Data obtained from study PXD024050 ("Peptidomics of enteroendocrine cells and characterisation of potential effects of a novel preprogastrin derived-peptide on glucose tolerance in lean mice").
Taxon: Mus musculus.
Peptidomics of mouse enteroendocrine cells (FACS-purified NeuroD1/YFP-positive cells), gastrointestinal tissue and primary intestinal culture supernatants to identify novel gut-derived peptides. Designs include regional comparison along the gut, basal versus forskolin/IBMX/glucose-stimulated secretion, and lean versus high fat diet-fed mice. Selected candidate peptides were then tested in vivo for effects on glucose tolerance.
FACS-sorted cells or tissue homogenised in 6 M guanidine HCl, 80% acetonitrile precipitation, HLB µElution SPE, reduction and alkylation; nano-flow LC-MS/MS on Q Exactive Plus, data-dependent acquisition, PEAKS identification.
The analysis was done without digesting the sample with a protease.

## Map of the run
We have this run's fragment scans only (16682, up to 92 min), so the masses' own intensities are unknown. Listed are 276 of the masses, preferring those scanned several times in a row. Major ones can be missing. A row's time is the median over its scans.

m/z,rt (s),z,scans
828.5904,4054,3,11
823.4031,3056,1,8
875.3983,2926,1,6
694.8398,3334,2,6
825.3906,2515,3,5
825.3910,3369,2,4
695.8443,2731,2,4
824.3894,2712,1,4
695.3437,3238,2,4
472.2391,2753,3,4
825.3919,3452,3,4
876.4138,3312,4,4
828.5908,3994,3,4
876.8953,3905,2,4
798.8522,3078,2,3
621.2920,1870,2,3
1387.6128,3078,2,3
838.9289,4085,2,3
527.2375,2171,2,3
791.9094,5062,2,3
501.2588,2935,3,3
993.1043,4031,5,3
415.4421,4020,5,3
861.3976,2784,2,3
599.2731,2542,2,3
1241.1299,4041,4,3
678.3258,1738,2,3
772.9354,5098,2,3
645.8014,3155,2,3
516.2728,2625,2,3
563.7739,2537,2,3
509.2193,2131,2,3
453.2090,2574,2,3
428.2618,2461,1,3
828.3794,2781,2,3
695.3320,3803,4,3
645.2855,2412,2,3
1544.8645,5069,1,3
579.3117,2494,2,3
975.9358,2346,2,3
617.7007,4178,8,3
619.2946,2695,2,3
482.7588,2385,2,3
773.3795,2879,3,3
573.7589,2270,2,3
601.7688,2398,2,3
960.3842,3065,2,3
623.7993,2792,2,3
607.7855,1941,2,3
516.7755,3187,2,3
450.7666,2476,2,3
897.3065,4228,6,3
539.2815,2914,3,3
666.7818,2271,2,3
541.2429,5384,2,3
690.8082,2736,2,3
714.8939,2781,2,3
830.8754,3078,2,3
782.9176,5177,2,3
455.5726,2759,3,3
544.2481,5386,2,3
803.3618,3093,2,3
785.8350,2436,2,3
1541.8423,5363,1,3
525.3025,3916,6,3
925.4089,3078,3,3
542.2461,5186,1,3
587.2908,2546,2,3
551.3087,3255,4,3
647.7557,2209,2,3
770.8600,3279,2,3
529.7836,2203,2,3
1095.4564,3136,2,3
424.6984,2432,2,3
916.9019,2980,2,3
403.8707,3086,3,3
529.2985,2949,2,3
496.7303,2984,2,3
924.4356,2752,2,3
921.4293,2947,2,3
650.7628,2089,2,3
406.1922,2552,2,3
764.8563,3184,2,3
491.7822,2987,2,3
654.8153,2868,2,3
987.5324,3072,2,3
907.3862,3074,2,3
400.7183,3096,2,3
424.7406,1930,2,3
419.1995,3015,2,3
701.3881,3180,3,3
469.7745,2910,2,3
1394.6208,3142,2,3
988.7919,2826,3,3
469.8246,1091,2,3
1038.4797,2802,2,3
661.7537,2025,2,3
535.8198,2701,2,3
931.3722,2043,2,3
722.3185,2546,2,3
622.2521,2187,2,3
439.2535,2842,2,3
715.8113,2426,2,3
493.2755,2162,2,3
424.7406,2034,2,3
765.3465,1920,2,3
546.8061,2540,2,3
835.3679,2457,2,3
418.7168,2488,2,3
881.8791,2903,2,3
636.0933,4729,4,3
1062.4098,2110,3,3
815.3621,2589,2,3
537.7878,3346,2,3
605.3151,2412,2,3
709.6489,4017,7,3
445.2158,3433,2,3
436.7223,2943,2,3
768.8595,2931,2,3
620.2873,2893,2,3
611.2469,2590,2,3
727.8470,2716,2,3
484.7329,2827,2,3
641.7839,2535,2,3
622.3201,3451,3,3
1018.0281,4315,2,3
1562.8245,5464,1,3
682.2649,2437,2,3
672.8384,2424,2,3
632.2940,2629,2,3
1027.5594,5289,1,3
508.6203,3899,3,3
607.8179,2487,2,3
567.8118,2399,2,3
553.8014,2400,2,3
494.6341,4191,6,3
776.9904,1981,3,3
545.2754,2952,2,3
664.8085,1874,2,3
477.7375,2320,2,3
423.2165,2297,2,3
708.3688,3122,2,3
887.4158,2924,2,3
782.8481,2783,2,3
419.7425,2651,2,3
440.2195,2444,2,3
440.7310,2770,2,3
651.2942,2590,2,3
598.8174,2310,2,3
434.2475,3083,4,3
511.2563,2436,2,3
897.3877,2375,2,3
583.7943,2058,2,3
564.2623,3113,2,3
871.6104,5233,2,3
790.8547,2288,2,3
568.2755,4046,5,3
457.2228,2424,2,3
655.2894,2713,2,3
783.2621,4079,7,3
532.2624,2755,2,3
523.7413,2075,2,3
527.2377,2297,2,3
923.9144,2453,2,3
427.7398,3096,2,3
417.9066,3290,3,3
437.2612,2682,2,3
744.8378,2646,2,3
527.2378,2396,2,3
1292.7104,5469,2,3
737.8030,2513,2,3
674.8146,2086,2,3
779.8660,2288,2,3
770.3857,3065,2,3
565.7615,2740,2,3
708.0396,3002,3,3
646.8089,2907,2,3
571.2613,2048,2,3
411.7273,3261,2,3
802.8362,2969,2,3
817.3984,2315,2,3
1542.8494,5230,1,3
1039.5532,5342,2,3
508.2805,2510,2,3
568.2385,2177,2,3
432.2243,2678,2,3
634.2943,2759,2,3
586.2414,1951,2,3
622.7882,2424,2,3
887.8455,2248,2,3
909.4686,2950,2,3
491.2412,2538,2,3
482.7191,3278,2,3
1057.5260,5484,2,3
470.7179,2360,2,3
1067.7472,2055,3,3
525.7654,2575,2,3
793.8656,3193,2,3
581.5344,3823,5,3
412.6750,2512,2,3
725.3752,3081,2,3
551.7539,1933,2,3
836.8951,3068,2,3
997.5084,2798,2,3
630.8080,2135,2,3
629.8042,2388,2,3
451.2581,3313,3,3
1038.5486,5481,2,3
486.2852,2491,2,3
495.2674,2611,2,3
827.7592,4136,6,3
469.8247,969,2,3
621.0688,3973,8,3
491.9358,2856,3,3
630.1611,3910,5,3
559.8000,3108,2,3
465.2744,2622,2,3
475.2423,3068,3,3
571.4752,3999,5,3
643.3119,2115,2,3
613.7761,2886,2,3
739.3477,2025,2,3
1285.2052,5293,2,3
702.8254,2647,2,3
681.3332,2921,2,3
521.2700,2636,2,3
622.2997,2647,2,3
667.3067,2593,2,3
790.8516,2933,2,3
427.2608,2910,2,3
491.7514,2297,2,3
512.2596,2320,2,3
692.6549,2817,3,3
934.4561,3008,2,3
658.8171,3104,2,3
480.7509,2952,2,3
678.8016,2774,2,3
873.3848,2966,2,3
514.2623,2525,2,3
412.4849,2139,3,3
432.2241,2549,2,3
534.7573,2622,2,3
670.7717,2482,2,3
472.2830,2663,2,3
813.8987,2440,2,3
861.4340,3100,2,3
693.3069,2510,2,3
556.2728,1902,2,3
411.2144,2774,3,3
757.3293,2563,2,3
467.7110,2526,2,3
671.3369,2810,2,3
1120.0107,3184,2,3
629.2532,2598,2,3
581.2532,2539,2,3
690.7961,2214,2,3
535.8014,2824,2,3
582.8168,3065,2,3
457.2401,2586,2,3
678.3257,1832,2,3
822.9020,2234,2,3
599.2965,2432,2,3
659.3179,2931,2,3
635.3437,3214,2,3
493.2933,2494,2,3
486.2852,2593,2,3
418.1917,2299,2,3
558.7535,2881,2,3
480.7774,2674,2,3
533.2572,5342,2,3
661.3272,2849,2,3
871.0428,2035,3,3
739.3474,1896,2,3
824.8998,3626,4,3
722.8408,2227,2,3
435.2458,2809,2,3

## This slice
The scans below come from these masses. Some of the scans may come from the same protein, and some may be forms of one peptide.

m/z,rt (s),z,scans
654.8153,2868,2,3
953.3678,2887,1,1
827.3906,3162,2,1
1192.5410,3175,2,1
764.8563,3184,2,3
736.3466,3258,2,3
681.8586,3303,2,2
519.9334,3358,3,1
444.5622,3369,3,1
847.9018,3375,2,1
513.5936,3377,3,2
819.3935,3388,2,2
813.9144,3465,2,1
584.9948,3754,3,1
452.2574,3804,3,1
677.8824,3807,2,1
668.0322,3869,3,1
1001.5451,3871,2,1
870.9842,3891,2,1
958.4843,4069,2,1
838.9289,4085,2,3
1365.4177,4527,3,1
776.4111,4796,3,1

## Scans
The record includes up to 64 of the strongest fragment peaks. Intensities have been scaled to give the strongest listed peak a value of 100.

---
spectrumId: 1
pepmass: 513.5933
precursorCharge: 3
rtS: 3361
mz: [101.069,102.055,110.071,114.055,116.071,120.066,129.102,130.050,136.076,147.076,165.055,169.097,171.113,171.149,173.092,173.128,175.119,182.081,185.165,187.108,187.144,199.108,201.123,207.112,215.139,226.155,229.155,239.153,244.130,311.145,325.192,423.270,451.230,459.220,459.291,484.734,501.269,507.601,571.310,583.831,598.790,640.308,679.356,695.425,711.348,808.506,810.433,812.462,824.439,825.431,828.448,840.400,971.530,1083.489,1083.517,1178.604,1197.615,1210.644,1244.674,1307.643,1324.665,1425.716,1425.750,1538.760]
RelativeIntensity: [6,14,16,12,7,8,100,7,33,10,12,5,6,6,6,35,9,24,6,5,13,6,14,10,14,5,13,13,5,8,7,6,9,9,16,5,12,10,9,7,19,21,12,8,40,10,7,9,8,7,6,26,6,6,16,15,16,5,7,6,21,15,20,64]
Assigned peaks: y1 = 182.081, b2 = 244.130, b4 = 501.269, b8 = 971.530, b11^2 = 679.356, y2-NH3^2 = 147.076, b2-NH3^2 = 114.055, p-H2O^3 = 507.601, Imm-E = 102.055, Imm-Y = 136.076
Proposed peptide: KDEKITQQEEKY [probable]
Source protein: RB1-inducible coiled-coil protein 1 (Rb1cc1, Q9ESK9)

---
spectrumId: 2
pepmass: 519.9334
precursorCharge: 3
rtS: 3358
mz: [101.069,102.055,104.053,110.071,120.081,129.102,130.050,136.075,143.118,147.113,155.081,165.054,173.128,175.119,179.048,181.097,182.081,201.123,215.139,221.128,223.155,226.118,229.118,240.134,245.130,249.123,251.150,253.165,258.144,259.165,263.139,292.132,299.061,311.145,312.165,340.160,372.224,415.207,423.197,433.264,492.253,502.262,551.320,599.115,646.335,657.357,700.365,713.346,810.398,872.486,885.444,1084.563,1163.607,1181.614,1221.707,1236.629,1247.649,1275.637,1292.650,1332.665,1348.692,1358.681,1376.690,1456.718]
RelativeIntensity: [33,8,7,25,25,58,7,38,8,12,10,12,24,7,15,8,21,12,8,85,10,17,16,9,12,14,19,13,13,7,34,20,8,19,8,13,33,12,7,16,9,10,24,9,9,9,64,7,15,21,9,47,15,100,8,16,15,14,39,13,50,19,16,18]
Assigned peaks: y1 = 147.113, y3 = 372.224, y6 = 657.357, y8 = 872.486, y10 = 1084.563, y11 = 1181.614, b2 = 249.123, y1-H2O = 129.102, y2-NH3 = 258.144, y11-H2O = 1163.607, y12-NH3 = 1292.650, y12-H2O^2 = 646.335, a2 = 221.128, Imm-F = 120.081
Proposed peptide: TFQPPDSKDGLPQK [secure]
Source protein: Synaptopodin-2 (Synpo2, Q91YE8)

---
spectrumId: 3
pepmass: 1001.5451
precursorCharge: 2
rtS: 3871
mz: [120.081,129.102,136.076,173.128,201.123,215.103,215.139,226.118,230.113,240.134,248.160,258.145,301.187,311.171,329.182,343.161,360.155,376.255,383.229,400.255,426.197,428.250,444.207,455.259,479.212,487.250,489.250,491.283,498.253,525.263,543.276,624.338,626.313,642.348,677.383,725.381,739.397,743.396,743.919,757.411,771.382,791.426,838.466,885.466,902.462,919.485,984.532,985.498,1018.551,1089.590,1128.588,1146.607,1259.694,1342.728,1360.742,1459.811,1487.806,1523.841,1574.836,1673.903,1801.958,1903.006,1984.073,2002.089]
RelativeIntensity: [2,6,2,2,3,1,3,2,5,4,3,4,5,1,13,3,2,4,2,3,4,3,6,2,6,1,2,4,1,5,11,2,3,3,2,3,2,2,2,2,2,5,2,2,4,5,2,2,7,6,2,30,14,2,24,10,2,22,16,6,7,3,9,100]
Assigned peaks: y2 = 248.160, y3 = 376.255, y4 = 491.283, y6 = 677.383, y7 = 791.426, y8 = 919.485, y9 = 1018.551, y10 = 1089.590, y11 = 1146.607, y12 = 1259.694, y13 = 1360.742, y14 = 1459.811, y15 = 1574.836, y16 = 1673.903, y18 = 1801.958, y19 = 1903.006, b2 = 201.123, b3 = 258.145, b4 = 329.182, b5 = 428.250, b6 = 543.276, b7 = 642.348, b8 = 743.396, b11 = 984.532, y1-H2O = 129.102, y8-NH3 = 902.462, y13-H2O = 1342.728, b3-H2O = 240.134, b4-H2O = 311.171, b6-H2O = 525.263, b7-H2O = 624.338, b8-H2O = 725.381, b9-H2O = 838.466, a2 = 173.128, a4 = 301.187, a5 = 400.255, p = 2002.089, int. VD = 215.103, int. TL = 215.139, int. TGA = 230.113, int. GAVD = 343.161
Proposed peptide: VTGAVDVTLGAVQNSVDKTK [secure]
Source protein: Perilipin-3 (Plin3, Q9DBG5)

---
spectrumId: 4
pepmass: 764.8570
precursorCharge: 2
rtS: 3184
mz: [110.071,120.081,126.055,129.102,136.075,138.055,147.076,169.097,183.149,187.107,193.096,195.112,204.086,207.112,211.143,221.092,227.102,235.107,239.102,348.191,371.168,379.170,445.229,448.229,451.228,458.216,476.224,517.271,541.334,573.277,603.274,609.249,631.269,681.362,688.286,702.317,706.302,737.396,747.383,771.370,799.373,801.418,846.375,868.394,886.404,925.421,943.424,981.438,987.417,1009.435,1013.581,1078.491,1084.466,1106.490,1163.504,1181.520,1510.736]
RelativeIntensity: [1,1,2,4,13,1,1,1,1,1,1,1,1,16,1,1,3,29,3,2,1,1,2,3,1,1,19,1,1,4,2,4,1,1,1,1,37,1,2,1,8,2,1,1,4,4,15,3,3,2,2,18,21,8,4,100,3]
Assigned peaks: y2 = 239.102, y6 = 609.249, y7 = 706.302, y10 = 987.417, y11 = 1084.466, y12 = 1181.520, b2 = 235.107, b3 = 348.191, y2-H2O = 221.092, y7-H2O = 688.286, y12-H2O = 1163.504, a2 = 207.112, int. IP-CO = 183.149, int. PP = 195.112, int. IP = 211.143, int. PE = 227.102, int. PSGH = 379.170, int. PPSGH = 476.224, int. PPSGHP = 573.277, int. PPESGY = 631.269, Imm-H = 110.071, Imm-Y = 136.075
Proposed peptide: AYIPPSGHPPESGYG [secure]
Source protein: Lipoma-preferred partner homolog (Lpp, Q8BFW7)

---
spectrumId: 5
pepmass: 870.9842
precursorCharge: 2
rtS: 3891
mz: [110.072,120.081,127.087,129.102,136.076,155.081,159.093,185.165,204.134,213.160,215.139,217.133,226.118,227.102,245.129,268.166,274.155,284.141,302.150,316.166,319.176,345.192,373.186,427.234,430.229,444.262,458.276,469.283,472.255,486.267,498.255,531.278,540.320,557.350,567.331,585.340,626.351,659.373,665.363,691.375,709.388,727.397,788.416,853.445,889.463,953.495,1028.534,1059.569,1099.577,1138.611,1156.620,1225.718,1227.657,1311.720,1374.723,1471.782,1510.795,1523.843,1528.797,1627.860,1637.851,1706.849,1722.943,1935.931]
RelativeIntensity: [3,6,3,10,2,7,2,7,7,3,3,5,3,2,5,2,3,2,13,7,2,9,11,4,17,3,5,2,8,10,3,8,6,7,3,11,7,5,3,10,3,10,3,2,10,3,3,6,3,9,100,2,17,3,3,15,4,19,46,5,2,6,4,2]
Assigned peaks: y2 = 204.134, y4 = 430.229, y5 = 531.278, y6 = 659.373, y7 = 788.416, y8 = 889.463, y10 = 1059.569, y11 = 1156.620, y12 = 1227.657, y13 = 1374.723, y14 = 1471.782, y15 = 1528.797, y16 = 1627.860, b2 = 213.160, b6 = 585.340, b13 = 1311.720, y1-H2O = 129.102, y11-H2O = 1138.611, y15-H2O = 1510.795, b6-H2O = 567.331, a2 = 185.165, int. GP-CO = 127.087, int. GP = 155.081, int. IT = 215.139, int. PF-CO = 217.133, int. APG = 226.118, int. PE = 227.102, int. PF = 245.129, int. PGI = 268.166, int. GPF = 302.150, int. PFA = 316.166, int. GPFA = 373.186, int. PGITE = 498.255, int. PGITEK = 626.351, Imm-F = 120.081
Proposed peptide: LVGPFAPGITEKTPEGK [secure]
Source protein: Perilipin-3 (Plin3, Q9DBG5)

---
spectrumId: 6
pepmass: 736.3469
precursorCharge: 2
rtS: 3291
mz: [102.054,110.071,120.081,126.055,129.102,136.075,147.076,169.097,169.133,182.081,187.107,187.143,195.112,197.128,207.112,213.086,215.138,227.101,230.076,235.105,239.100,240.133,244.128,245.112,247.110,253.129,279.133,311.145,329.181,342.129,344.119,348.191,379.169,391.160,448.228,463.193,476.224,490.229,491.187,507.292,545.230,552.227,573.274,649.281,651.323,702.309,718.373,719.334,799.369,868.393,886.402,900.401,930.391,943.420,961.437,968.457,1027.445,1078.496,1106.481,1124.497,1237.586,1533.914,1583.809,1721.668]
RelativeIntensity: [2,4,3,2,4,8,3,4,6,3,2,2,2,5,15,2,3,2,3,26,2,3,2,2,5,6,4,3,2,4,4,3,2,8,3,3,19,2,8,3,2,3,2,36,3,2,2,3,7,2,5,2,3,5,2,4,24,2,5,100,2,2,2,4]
Against scan 4, this peptide measures about 57.02 Da lighter. Recurring here: scan 4's b2 and b3. Shifted by that mass: that scan's y2 to 182.081 (y1 here), y6 to 552.227 (y5 here), y7 to 649.281 (y6 here), y10 to 930.391 (y9 here), y11 to 1027.445 (y10 here).
Assigned peaks: y1 = 182.081, y2 = 239.100, y5 = 552.227, y6 = 649.281, y9 = 930.391, y10 = 1027.445, y11 = 1124.497, y12 = 1237.586, b2 = 235.105, b3 = 348.191, y11-H2O = 1106.481, a2 = 207.112, int. PP = 195.112, int. PE = 227.101, int. PSGH = 379.169, int. PPSGH = 476.224, int. PPSGHP = 573.274, Imm-E = 102.054, Imm-H = 110.071, Imm-Y = 136.075
Proposed peptide: AYIPPSGHPPESGY [secure]
Source protein: Lipoma-preferred partner homolog (Lpp, Q8BFW7)

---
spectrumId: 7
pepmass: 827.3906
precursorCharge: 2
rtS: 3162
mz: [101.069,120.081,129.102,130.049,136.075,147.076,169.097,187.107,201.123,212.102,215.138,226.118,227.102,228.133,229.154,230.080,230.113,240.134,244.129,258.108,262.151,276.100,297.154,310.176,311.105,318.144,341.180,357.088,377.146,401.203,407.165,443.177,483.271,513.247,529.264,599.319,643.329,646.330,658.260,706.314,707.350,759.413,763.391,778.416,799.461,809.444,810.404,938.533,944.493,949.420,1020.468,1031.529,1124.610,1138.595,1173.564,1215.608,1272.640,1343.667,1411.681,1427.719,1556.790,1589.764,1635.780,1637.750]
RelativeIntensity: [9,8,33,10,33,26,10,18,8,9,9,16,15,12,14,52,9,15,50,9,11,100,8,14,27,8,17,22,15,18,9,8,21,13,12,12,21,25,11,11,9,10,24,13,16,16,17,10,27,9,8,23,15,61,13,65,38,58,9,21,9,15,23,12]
Assigned peaks: y5 = 483.271, y6 = 646.330, y7 = 759.413, y9 = 944.493, y10 = 1031.529, y12 = 1215.608, y13 = 1272.640, y14 = 1343.667, b2 = 311.105, b3-CH4SO = 318.144, int. GPG = 212.102, int. AGP = 226.118, int. M[Oxidation]AG = 276.100, Imm-Q = 101.069, Imm-Y = 136.075
Proposed peptide: YM[Oxidation]AGPSSGQIYGPGPR [secure]
Source protein: Lipoma-preferred partner homolog (Lpp, Q8BFW7)

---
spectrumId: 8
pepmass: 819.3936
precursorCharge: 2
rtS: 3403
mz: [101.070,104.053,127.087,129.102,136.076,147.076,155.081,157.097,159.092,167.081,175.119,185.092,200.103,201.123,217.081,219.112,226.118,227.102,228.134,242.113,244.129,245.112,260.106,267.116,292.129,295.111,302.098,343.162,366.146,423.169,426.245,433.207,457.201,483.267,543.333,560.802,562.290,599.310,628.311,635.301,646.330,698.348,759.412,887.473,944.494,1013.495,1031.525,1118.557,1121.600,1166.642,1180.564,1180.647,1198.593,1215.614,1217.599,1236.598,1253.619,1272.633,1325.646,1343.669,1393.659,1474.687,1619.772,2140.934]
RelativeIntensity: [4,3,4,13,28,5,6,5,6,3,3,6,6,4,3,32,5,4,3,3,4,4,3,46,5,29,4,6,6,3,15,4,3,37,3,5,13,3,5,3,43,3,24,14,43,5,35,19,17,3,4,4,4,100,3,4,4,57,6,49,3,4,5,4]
Relative to scan 7, the neutral mass is about 15.99 Da lighter. Shared peaks include that scan's y5, y6, y7, y9, y10, y12, y13 and y14. Shifted by that mass: that scan's b2 to 295.111.
Assigned peaks: y1 = 175.119, y4 = 426.245, y5 = 483.267, y6 = 646.330, y7 = 759.412, y8 = 887.473, y9 = 944.494, y10 = 1031.525, y11 = 1118.557, y12 = 1215.614, y13 = 1272.633, y14 = 1343.669, b2 = 295.111, b3 = 366.146, b4 = 423.169, y12-NH3 = 1198.593, y12-H2O^2 = 599.310, y13-NH3^2 = 628.311, a2 = 267.116, int. GP-CO = 127.087, int. GP = 155.081, int. PS-CO = 157.097, int. PS-H2O = 167.081, int. PS = 185.092, int. AGP = 226.118, int. GPS = 242.113, int. MAG = 260.106, int. PSSGQ = 457.201, Imm-Q = 101.070, Imm-M = 104.053, Imm-Y = 136.076
Proposed peptide: YMAGPSSGQIYGPGPR [secure]
Source protein: Lipoma-preferred partner homolog (Lpp, Q8BFW7)

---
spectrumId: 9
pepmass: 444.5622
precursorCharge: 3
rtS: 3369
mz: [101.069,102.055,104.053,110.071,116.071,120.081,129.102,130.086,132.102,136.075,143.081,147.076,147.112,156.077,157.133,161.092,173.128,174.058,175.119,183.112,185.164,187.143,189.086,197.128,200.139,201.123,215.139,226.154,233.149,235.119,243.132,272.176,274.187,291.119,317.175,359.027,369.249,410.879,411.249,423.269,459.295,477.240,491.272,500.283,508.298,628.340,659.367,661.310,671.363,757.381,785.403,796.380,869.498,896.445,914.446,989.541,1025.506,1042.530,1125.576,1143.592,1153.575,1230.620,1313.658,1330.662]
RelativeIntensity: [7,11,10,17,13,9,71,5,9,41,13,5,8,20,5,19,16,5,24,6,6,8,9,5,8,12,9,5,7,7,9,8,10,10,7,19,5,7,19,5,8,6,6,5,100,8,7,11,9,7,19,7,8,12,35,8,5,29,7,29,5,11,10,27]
Assigned peaks: y1 = 175.119, y2 = 274.187, y3 = 411.249, y4 = 508.298, y5 = 671.363, y6 = 785.403, y7 = 914.446, y9 = 1143.592, y10 = 1230.620, y10^3 = 410.879, b2 = 189.086, b6 = 661.310, y4-NH3 = 491.272, y8-NH3 = 1025.506, y9-H2O = 1125.576, a2 = 161.092, int. PH = 235.119, Imm-E = 102.055, Imm-H = 110.071, Imm-Y = 136.075
Proposed peptide: TSTKENYPHVR [secure]
Source protein: Perilipin-3 (Plin3, Q9DBG5)

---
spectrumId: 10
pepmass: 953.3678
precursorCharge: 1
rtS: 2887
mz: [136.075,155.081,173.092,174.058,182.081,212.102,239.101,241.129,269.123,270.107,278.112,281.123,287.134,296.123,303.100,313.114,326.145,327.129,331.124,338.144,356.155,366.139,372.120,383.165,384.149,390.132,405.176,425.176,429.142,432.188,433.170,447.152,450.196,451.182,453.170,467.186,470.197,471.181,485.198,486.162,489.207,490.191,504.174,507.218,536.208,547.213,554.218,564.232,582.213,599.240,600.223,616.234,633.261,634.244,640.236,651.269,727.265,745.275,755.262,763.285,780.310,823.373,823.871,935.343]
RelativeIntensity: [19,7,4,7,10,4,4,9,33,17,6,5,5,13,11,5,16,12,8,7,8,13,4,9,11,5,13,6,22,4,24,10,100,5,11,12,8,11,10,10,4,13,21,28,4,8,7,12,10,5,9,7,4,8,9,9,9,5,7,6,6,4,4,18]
Assigned peaks: y1 = 182.081, y2 = 296.123, y4 = 450.196, y5 = 507.218, y6 = 564.232, y7 = 651.269, y8 = 780.310, b1 = 174.058, b2 = 303.100, b3 = 390.132, b4 = 447.152, b5 = 504.174, y2-H2O = 278.112, y4-H2O = 432.188, y4-NH3 = 433.170, y5-NH3 = 490.191, y6-NH3 = 547.213, y7-H2O = 633.261, y7-NH3 = 634.244, y8-NH3 = 763.285, b4-H2O = 429.142, b5-H2O = 486.162, b7-H2O = 640.236, b8-NH3 = 755.262, p-H2O = 935.343, int. GP = 155.081, int. GGP = 212.102, int. PGN = 269.123, int. GPGN = 326.145, int. ESGG = 331.124, Imm-Y = 136.075
Proposed peptide: [Acetyl]-MESGGPGNY [secure]
Source protein: Aminopeptidase B (Rnpep, Q8VCT3)

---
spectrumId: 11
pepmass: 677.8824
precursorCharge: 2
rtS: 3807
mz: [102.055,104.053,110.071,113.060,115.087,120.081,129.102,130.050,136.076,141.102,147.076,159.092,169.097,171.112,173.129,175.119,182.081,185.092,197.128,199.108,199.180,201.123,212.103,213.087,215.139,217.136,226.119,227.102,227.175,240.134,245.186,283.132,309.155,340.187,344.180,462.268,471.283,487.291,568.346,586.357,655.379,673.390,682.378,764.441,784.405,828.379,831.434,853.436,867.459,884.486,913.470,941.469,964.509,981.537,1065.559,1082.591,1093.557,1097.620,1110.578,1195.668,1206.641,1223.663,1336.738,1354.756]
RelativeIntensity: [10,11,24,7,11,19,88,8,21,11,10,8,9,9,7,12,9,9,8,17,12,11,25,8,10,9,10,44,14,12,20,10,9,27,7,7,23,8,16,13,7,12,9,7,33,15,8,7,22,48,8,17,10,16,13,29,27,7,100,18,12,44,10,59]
Assigned peaks: y2 = 245.186, y4 = 471.283, y6 = 682.378, y10 = 1097.620, b4 = 487.291, b5 = 586.357, b6 = 673.390, b8 = 884.486, b9 = 981.537, b10 = 1110.578, b11 = 1223.663, y2-H2O = 227.175, b2-H2O = 240.134, b5-H2O = 568.346, b6-H2O = 655.379, b8-NH3 = 867.459, b9-NH3 = 964.509, b10-NH3 = 1093.557, b11-NH3 = 1206.641, a10 = 1082.591, a11 = 1195.668, p = 1354.756, int. PNP = 309.155, int. PEL = 340.187, Imm-E = 102.055
Proposed peptide: KETKVSPNPELL [secure]
Source protein: Synaptopodin-2 (Synpo2, Q91YE8)

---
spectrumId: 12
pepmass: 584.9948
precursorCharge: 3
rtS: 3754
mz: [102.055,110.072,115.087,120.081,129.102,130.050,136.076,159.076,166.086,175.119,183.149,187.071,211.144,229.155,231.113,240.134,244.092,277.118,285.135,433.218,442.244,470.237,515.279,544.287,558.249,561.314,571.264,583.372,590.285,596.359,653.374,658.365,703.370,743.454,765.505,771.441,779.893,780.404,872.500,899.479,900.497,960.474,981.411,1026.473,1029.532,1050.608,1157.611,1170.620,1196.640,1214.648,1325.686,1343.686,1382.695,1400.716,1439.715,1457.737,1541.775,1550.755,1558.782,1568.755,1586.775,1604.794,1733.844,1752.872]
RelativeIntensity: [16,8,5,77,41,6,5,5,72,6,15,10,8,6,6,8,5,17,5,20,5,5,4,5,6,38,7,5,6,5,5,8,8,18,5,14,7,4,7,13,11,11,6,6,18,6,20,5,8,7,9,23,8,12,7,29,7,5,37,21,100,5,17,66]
Assigned peaks: y1 = 175.119, y5 = 590.285, y6 = 703.370, y9 = 960.474, y11 = 1170.620, b5 = 583.372, b10 = 1050.608, Imm-E = 102.055
Proposed peptide: RQKVAPLGAELQESAR [probable]
Source protein: Apolipoprotein A-I (Apoa1, Q00623)
Looks chimeric with: RFEKPLEEKGEGGEF, 3+, precursor 584.63. Ions: y1 = 166.086, b3 = 433.218, b4 = 561.314, b5 = 658.365, b7 = 900.497, y9 = 981.411, b8 = 1029.532, b10 = 1214.648, b11 = 1343.686, b12 = 1400.716, b13 = 1457.737, b14 = 1586.775

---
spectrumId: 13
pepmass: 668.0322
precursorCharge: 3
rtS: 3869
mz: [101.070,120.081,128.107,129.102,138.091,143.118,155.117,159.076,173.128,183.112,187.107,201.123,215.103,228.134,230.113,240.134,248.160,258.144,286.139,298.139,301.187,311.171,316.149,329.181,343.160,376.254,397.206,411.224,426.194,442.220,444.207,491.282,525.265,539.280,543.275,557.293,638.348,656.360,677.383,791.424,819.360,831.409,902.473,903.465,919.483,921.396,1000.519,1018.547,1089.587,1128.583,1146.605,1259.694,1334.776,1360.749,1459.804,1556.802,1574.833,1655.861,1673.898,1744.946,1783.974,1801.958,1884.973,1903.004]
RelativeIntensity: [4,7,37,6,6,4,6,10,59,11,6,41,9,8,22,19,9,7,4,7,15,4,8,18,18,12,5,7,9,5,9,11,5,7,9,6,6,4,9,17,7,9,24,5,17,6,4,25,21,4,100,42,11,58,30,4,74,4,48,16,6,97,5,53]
Same neutral mass as scan 3, at another charge and at about the same time. Shared peaks include scan 3's y11, y12, y13, y14, y15, y16, y18 and y19.
Assigned peaks: y2 = 248.160, y3 = 376.254, y4 = 491.282, y6 = 677.383, y7 = 791.424, y8 = 919.483, y9 = 1018.547, y10 = 1089.587, y11 = 1146.605, y12 = 1259.694, y13 = 1360.749, y14 = 1459.804, y15 = 1574.833, y16 = 1673.898, y17 = 1744.946, y18 = 1801.958, y19 = 1903.004, b2 = 201.123, b3 = 258.144, b4 = 329.181, b6 = 543.275, y1-H2O = 129.102, b2-H2O = 183.112, b3-H2O = 240.134, b4-H2O = 311.171, b6-H2O = 525.265, a2 = 173.128, a4 = 301.187, int. TG = 159.076, int. SV = 187.107, int. VD = 215.103, int. VQ = 228.134, int. TGA = 230.113, int. AVD = 286.139, int. DVT-H2O = 298.139, int. DVT = 316.149, int. GAVD = 343.160, Imm-Q = 101.070
Proposed peptide: VTGAVDVTLGAVQNSVDKTK [secure]
Source protein: Perilipin-3 (Plin3, Q9DBG5)

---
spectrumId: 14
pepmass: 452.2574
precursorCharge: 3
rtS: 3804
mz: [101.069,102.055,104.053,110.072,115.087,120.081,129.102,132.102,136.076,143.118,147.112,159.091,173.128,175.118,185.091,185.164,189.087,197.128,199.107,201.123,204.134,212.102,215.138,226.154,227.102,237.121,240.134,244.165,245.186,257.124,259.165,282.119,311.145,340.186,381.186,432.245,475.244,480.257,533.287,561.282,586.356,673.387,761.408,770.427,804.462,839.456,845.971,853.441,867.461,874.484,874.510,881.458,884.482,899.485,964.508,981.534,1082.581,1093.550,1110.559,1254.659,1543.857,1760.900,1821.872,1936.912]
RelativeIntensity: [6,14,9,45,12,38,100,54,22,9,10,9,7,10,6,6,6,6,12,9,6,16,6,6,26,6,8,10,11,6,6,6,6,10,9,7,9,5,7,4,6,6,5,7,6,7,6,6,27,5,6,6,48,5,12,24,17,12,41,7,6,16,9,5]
The same neutral mass as scan 11, in a different charge state and at about the same time. The peaks in common include scan 11's b5, b6, b8, b9 and y2.
Assigned peaks: y1 = 132.102, y2 = 245.186, b5 = 586.356, b6 = 673.387, b8 = 884.482, b9 = 981.534, b2-H2O = 240.134, b8-NH3 = 867.461, b9-NH3 = 964.508, b10-NH3 = 1093.550, int. PEL = 340.186, Imm-E = 102.055
Proposed peptide: KETKVSPNPELL [secure]
Source protein: Synaptopodin-2 (Synpo2, Q91YE8)

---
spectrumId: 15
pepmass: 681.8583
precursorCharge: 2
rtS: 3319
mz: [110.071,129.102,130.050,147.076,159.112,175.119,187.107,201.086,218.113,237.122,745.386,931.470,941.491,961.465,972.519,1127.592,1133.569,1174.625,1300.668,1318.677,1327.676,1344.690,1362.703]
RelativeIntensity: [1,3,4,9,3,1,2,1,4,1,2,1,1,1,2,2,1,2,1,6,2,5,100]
Assigned peaks: y1 = 147.076, y2 = 218.113, b2 = 187.107, b9 = 931.470, y1-NH3 = 130.050, y2-NH3 = 201.086, b11-H2O = 1127.592, a2 = 159.112, p = 1362.703
Proposed peptide: SVIDKASETLTAQ [probable]
Source protein: Apolipoprotein A-I (Apoa1, Q00623)

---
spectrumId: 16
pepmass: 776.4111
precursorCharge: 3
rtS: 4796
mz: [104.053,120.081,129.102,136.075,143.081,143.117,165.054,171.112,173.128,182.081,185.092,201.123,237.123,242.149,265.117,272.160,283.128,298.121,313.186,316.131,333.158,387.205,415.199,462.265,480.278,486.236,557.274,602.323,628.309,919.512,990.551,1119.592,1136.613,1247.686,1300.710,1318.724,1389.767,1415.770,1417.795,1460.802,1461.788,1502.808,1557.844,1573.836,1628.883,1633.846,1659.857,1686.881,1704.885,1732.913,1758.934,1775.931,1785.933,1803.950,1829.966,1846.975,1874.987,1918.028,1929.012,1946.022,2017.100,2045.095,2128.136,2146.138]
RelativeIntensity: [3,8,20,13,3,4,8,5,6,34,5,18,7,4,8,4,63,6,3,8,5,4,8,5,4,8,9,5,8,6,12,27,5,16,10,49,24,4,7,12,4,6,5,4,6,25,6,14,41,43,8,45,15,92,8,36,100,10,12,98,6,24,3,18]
Assigned peaks: y1 = 182.081, y2 = 283.128, b2 = 242.149, b7 = 919.512, b8 = 990.551, b9 = 1119.592, b10 = 1247.686, b11 = 1318.724, b12 = 1415.770, b13 = 1502.808, b14 = 1633.846, b15 = 1732.913, b16 = 1803.950, b17 = 1874.987, b18 = 1946.022, b19 = 2045.095, b20 = 2146.138, y2-H2O = 265.117, b11-H2O = 1300.710, b16-H2O = 1785.933, b18-NH3 = 1929.012, b20-H2O = 2128.136, a18 = 1918.028, a19 = 2017.100, int. AA = 143.081, int. VA-CO = 143.117, int. VA = 171.112, int. VT-CO = 173.128, int. PS = 185.092, int. VT = 201.123, int. AVT = 272.160, int. PSM-H2O = 298.121, int. VAAA = 313.186, int. PSM = 316.131, int. NFA = 333.158, int. PSMV = 415.199, int. PSMVA = 486.236, int. PSMVAA = 557.274, Imm-M = 104.053, Imm-F = 120.081, Imm-Y = 136.075
Proposed peptide: [Acetyl]-AKFIRNFAEKAPSMVAAAVTY [secure]
Source protein: ATP synthase F(0) complex subunit g, mitochondrial (Atp5mg, Q9CPQ8)

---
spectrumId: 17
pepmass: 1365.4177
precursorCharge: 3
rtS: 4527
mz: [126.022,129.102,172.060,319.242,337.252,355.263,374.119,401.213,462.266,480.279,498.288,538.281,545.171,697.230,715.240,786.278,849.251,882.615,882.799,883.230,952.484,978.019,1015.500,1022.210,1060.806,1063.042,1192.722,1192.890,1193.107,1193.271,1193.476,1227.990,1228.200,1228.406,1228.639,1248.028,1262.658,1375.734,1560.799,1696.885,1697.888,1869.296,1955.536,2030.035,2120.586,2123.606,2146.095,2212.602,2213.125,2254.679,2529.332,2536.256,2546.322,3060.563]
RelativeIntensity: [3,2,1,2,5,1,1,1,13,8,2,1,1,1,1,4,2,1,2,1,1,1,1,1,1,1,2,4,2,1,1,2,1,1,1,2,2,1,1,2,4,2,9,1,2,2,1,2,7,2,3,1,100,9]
Assigned peaks: -
Proposed peptide: none found

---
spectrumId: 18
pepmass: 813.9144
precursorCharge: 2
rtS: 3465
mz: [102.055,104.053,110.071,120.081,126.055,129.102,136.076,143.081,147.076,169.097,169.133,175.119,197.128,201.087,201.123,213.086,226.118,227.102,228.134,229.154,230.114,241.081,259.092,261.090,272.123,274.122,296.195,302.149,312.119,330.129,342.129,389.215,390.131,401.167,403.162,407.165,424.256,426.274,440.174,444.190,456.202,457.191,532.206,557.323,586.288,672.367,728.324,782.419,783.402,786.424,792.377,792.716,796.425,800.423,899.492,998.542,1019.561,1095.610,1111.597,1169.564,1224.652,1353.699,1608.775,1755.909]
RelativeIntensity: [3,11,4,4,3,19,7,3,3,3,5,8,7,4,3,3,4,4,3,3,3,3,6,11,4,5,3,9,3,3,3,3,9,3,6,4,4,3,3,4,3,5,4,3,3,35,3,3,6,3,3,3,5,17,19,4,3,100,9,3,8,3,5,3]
Assigned peaks: y1 = 175.119, y3 = 389.215, y6 = 672.367, y7 = 800.423, y8 = 899.492, y10 = 1095.610, y11 = 1224.652, y12 = 1353.699, b2 = 143.081, b3 = 274.122, b4 = 403.162, b5 = 532.206, b7 = 728.324, y7-H2O = 782.419, y7-NH3 = 783.402, int. PV-CO = 169.133, int. PV = 197.128, int. QP = 226.118, int. EP = 227.102, int. VQ = 228.134, int. EE-H2O = 241.081, int. EE = 259.092, int. ME = 261.090, int. PVV = 296.195, int. MEE = 390.131, int. PVVQ = 424.256, Imm-E = 102.055, Imm-M = 104.053
Proposed peptide: AAMEEPVVQPSVVDR [secure]
Source protein: Perilipin-3 (Plin3, Q9DBG5)

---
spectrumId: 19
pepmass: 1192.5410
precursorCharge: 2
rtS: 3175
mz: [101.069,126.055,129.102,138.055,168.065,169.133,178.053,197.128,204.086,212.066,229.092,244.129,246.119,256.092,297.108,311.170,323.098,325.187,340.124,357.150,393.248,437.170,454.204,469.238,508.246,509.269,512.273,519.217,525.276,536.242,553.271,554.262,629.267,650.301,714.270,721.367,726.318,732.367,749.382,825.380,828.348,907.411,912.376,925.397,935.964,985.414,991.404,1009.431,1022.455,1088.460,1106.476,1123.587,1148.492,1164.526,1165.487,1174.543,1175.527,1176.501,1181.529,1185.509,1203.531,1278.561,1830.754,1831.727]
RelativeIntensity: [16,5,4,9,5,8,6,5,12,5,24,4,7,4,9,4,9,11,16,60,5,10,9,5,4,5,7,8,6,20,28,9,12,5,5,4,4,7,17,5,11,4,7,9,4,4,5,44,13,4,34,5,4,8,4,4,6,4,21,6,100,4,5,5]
Assigned peaks: y2 = 297.108, y6 = 714.270, y8 = 912.376, y9 = 1009.431, y10 = 1106.476, y11 = 1203.531, b2 = 229.092, b3 = 357.150, b4 = 454.204, b5 = 553.271, b7 = 749.382, b11 = 1181.529, y9-H2O = 991.404, y10-H2O = 1088.460, y11-H2O = 1185.509, b2-NH3 = 212.066, b3-NH3 = 340.124, b4-NH3 = 437.170, b5-NH3 = 536.242, b7-NH3 = 732.367, b11-NH3 = 1164.526, a5 = 525.276, int. PV-CO = 169.133, int. PV = 197.128, int. VSG = 244.129, int. QPV = 325.187, int. PVPV = 393.248, int. PVSGQ = 469.238, int. PVSGQC[Carbamidomethyl] = 629.267, Imm-Q = 101.069
Proposed peptide: NNQPVPVSGQC[Carbamidomethyl]PPPPTC[Carbamidomethyl]VGTDY [secure]
Source protein: Lipoma-preferred partner homolog (Lpp, Q8BFW7)

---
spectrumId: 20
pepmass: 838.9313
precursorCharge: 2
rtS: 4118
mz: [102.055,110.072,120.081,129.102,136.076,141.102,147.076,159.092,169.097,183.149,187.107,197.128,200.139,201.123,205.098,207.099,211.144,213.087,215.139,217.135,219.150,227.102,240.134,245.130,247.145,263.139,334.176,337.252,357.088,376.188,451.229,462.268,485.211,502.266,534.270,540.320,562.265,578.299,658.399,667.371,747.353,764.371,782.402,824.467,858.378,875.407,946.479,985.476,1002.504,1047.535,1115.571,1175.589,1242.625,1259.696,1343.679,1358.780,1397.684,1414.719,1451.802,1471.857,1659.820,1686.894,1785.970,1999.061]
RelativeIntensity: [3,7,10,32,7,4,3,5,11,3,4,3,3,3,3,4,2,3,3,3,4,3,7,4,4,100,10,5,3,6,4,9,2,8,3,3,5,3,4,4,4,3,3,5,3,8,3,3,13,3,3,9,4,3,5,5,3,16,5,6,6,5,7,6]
Assigned peaks: y2 = 263.139, y3 = 334.176, y5 = 502.266, y8 = 875.407, b6 = 658.399, b10 = 1047.535, b11 = 1175.589, b13 = 1343.679, b14 = 1414.719, y2-H2O = 245.130, y8-NH3 = 858.378, b14-NH3 = 1397.684, int. PA-CO = 141.102, int. PA = 169.097, int. AK = 200.139, int. PAA = 240.134, Imm-F = 120.081
Proposed peptide: TAKPFLGSMNQPAAPF [probable]
Source protein: Synaptopodin-2 (Synpo2, Q91YE8)
Looks chimeric with: FVEWIPNNVKTAVC[Carbamidomethyl], 2+, precursor 838.93. Ions: b2 = 247.145, b3 = 376.188, b4 = 562.265, y5 = 578.299, y9 = 1002.504

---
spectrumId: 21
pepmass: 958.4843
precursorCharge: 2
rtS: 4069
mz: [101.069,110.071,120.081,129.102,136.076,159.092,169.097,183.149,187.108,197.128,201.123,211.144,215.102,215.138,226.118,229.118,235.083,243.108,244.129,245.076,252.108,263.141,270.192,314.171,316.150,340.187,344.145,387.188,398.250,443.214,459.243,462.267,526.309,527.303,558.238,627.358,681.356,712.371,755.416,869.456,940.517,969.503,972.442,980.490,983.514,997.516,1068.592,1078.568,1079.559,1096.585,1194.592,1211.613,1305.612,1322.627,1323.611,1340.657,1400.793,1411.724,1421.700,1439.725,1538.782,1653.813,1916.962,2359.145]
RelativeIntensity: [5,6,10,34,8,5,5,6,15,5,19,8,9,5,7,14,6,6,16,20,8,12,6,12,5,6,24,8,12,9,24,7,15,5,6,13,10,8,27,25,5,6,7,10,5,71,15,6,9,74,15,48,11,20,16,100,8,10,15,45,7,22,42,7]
Assigned peaks: y2 = 263.141, b2 = 270.192, b3 = 398.250, b4 = 526.309, b5 = 627.358, b6 = 755.416, b7 = 869.456, b8 = 997.516, b9 = 1096.585, b10 = 1211.613, b11 = 1340.657, b12 = 1439.725, b13 = 1538.782, b14 = 1653.813, b8-NH3 = 980.490, b9-H2O = 1078.568, b9-NH3 = 1079.559, b10-NH3 = 1194.592, b12-H2O = 1421.700, a9 = 1068.592, a12 = 1411.724, int. VD-CO = 187.108, int. EV-CO = 201.123, int. VD = 215.102, int. EV = 229.118, int. QN = 243.108, int. DE = 245.076, int. VVD = 314.171, int. VDE = 344.145, int. VDEV = 443.214, Imm-Q = 101.069
Proposed peptide: RLQQTQNQVDEVVDIM [secure]
Source protein: Vesicle-associated membrane protein 3 (Vamp3, P63024)

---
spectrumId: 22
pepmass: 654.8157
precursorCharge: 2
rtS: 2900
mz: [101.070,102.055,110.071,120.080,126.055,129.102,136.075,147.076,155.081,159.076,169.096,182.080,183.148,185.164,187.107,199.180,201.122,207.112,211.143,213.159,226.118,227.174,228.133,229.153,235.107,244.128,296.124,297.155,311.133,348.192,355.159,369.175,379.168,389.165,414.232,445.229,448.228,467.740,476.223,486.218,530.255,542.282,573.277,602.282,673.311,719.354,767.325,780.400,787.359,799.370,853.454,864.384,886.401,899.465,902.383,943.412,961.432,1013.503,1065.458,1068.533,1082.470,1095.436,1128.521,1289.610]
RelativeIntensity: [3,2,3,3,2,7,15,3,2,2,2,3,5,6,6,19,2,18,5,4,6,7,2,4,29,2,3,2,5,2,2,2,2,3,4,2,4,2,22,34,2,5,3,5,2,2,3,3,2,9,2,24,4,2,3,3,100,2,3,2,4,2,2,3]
Against scan 6, the neutral mass is about 163.06 Da lighter. Shared peaks include that scan's b2 and b3. Moved by the same mass: that scan's y5 to 389.165 (y4 here), y6 to 486.218 (y5 here), y9 to 767.325 (y8 here), y10 to 864.384 (y9 here), y11 to 961.432 (y10 here).
Assigned peaks: y4 = 389.165, y5 = 486.218, y8 = 767.325, y9 = 864.384, y10 = 961.432, b2 = 235.107, b3 = 348.192, a2 = 207.112, int. IP-CO = 183.148, int. IP = 211.143, int. PSGH = 379.168, int. PPSGH = 476.223, int. PPSGHP = 573.277, Imm-E = 102.055, Imm-H = 110.071, Imm-Y = 136.075
Proposed peptide: AYIPPSGHPPESG [secure]
Source protein: Lipoma-preferred partner homolog (Lpp, Q8BFW7)

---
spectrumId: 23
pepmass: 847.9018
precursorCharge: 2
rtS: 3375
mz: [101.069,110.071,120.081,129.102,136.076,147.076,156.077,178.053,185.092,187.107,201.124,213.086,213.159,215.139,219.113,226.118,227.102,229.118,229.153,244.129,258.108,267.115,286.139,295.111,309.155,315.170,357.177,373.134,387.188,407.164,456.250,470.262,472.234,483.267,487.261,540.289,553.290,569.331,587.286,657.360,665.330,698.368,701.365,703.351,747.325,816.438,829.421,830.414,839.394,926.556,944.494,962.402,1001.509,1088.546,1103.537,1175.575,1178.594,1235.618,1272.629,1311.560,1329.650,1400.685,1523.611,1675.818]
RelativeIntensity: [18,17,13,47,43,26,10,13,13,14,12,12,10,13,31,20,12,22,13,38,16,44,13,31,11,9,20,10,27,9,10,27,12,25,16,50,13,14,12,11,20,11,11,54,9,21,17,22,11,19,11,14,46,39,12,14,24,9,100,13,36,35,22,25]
Compared with scan 8, the neutral mass is about 57.02 Da heavier. Recurring here: scan 8's b2. Moved by the same mass: that scan's y4 to 483.267 (y5 here), y5 to 540.289 (y6 here), y6 to 703.351 (y7 here), y7 to 816.438 (y8 here), y8 to 944.494 (y9 here).
Assigned peaks: y5 = 483.267, y6 = 540.289, y7 = 703.351, y8 = 816.438, y9 = 944.494, y10 = 1001.509, y11 = 1088.546, y12 = 1175.575, y13 = 1272.629, y14 = 1329.650, y14^2 = 665.330, y15 = 1400.685, b2 = 295.111, a2 = 267.115, p-NH3^2 = 839.394, int. PS = 185.092, int. AGP = 226.118, int. GPGP = 309.155, Imm-Y = 136.076
Proposed peptide: YMAGPSSGQIYGPGPRG [secure]
Source protein: Lipoma-preferred partner homolog (Lpp, Q8BFW7)

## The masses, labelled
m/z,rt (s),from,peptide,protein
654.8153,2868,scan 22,AYIPPSGHPPESG,Lpp
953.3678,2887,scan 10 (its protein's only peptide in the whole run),[Acetyl]-MESGGPGNY,Rnpep (rests on one peptide)
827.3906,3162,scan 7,YM[Oxidation]AGPSSGQIYGPGPR,Lpp
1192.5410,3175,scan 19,NNQPVPVSGQC[Carbamidomethyl]PPPPTC[Carbamidomethyl]VGTDY,Lpp
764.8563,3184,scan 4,AYIPPSGHPPESGYG,Lpp
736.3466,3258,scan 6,AYIPPSGHPPESGY,Lpp
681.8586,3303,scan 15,SVIDKASETLTAQ,Apoa1
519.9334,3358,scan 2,TFQPPDSKDGLPQK,Synpo2
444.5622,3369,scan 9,TSTKENYPHVR,Plin3
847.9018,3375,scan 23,YMAGPSSGQIYGPGPRG,Lpp
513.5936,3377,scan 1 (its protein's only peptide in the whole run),KDEKITQQEEKY,Rb1cc1 (rests on one peptide)
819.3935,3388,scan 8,YMAGPSSGQIYGPGPR,Lpp
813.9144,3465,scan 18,AAMEEPVVQPSVVDR,Plin3
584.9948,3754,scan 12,RQKVAPLGAELQESAR,Apoa1
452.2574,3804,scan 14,KETKVSPNPELL,Synpo2
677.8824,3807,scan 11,KETKVSPNPELL,Synpo2
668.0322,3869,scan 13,VTGAVDVTLGAVQNSVDKTK,Plin3
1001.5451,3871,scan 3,VTGAVDVTLGAVQNSVDKTK,Plin3
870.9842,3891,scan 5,LVGPFAPGITEKTPEGK,Plin3
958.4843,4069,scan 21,RLQQTQNQVDEVVDIM,Vamp3
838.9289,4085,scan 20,TAKPFLGSMNQPAAPF,Synpo2
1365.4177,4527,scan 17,unknown,-
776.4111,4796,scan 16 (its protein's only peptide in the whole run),[Acetyl]-AKFIRNFAEKAPSMVAAAVTY,Atp5mg (rests on one peptide)

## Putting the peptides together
- Scans 2, 11, 14 and 20: 3 peptides of Synaptopodin-2 (Synpo2, Q91YE8). These scans cover residues 580-595, 692-703 and 971-984 of its 1087 residues.
- Scans 3, 5, 9, 13 and 18: 4 peptides of Perilipin-3 (Plin3, Q9DBG5). These scans cover residues 14-28, 47-57, 151-170 and 421-437 of its 437 residues.
- Scans 4, 6, 7, 8, 19, 22 and 23: 6 peptides of Lipoma-preferred partner homolog (Lpp, Q8BFW7). These scans cover residues 235-251 and 253-289 of its 613 residues.
- Scans 12 and 15: 2 peptides of Apolipoprotein A-I (Apoa1, Q00623). These scans cover residues 139-154 and 252-264 of its 264 residues.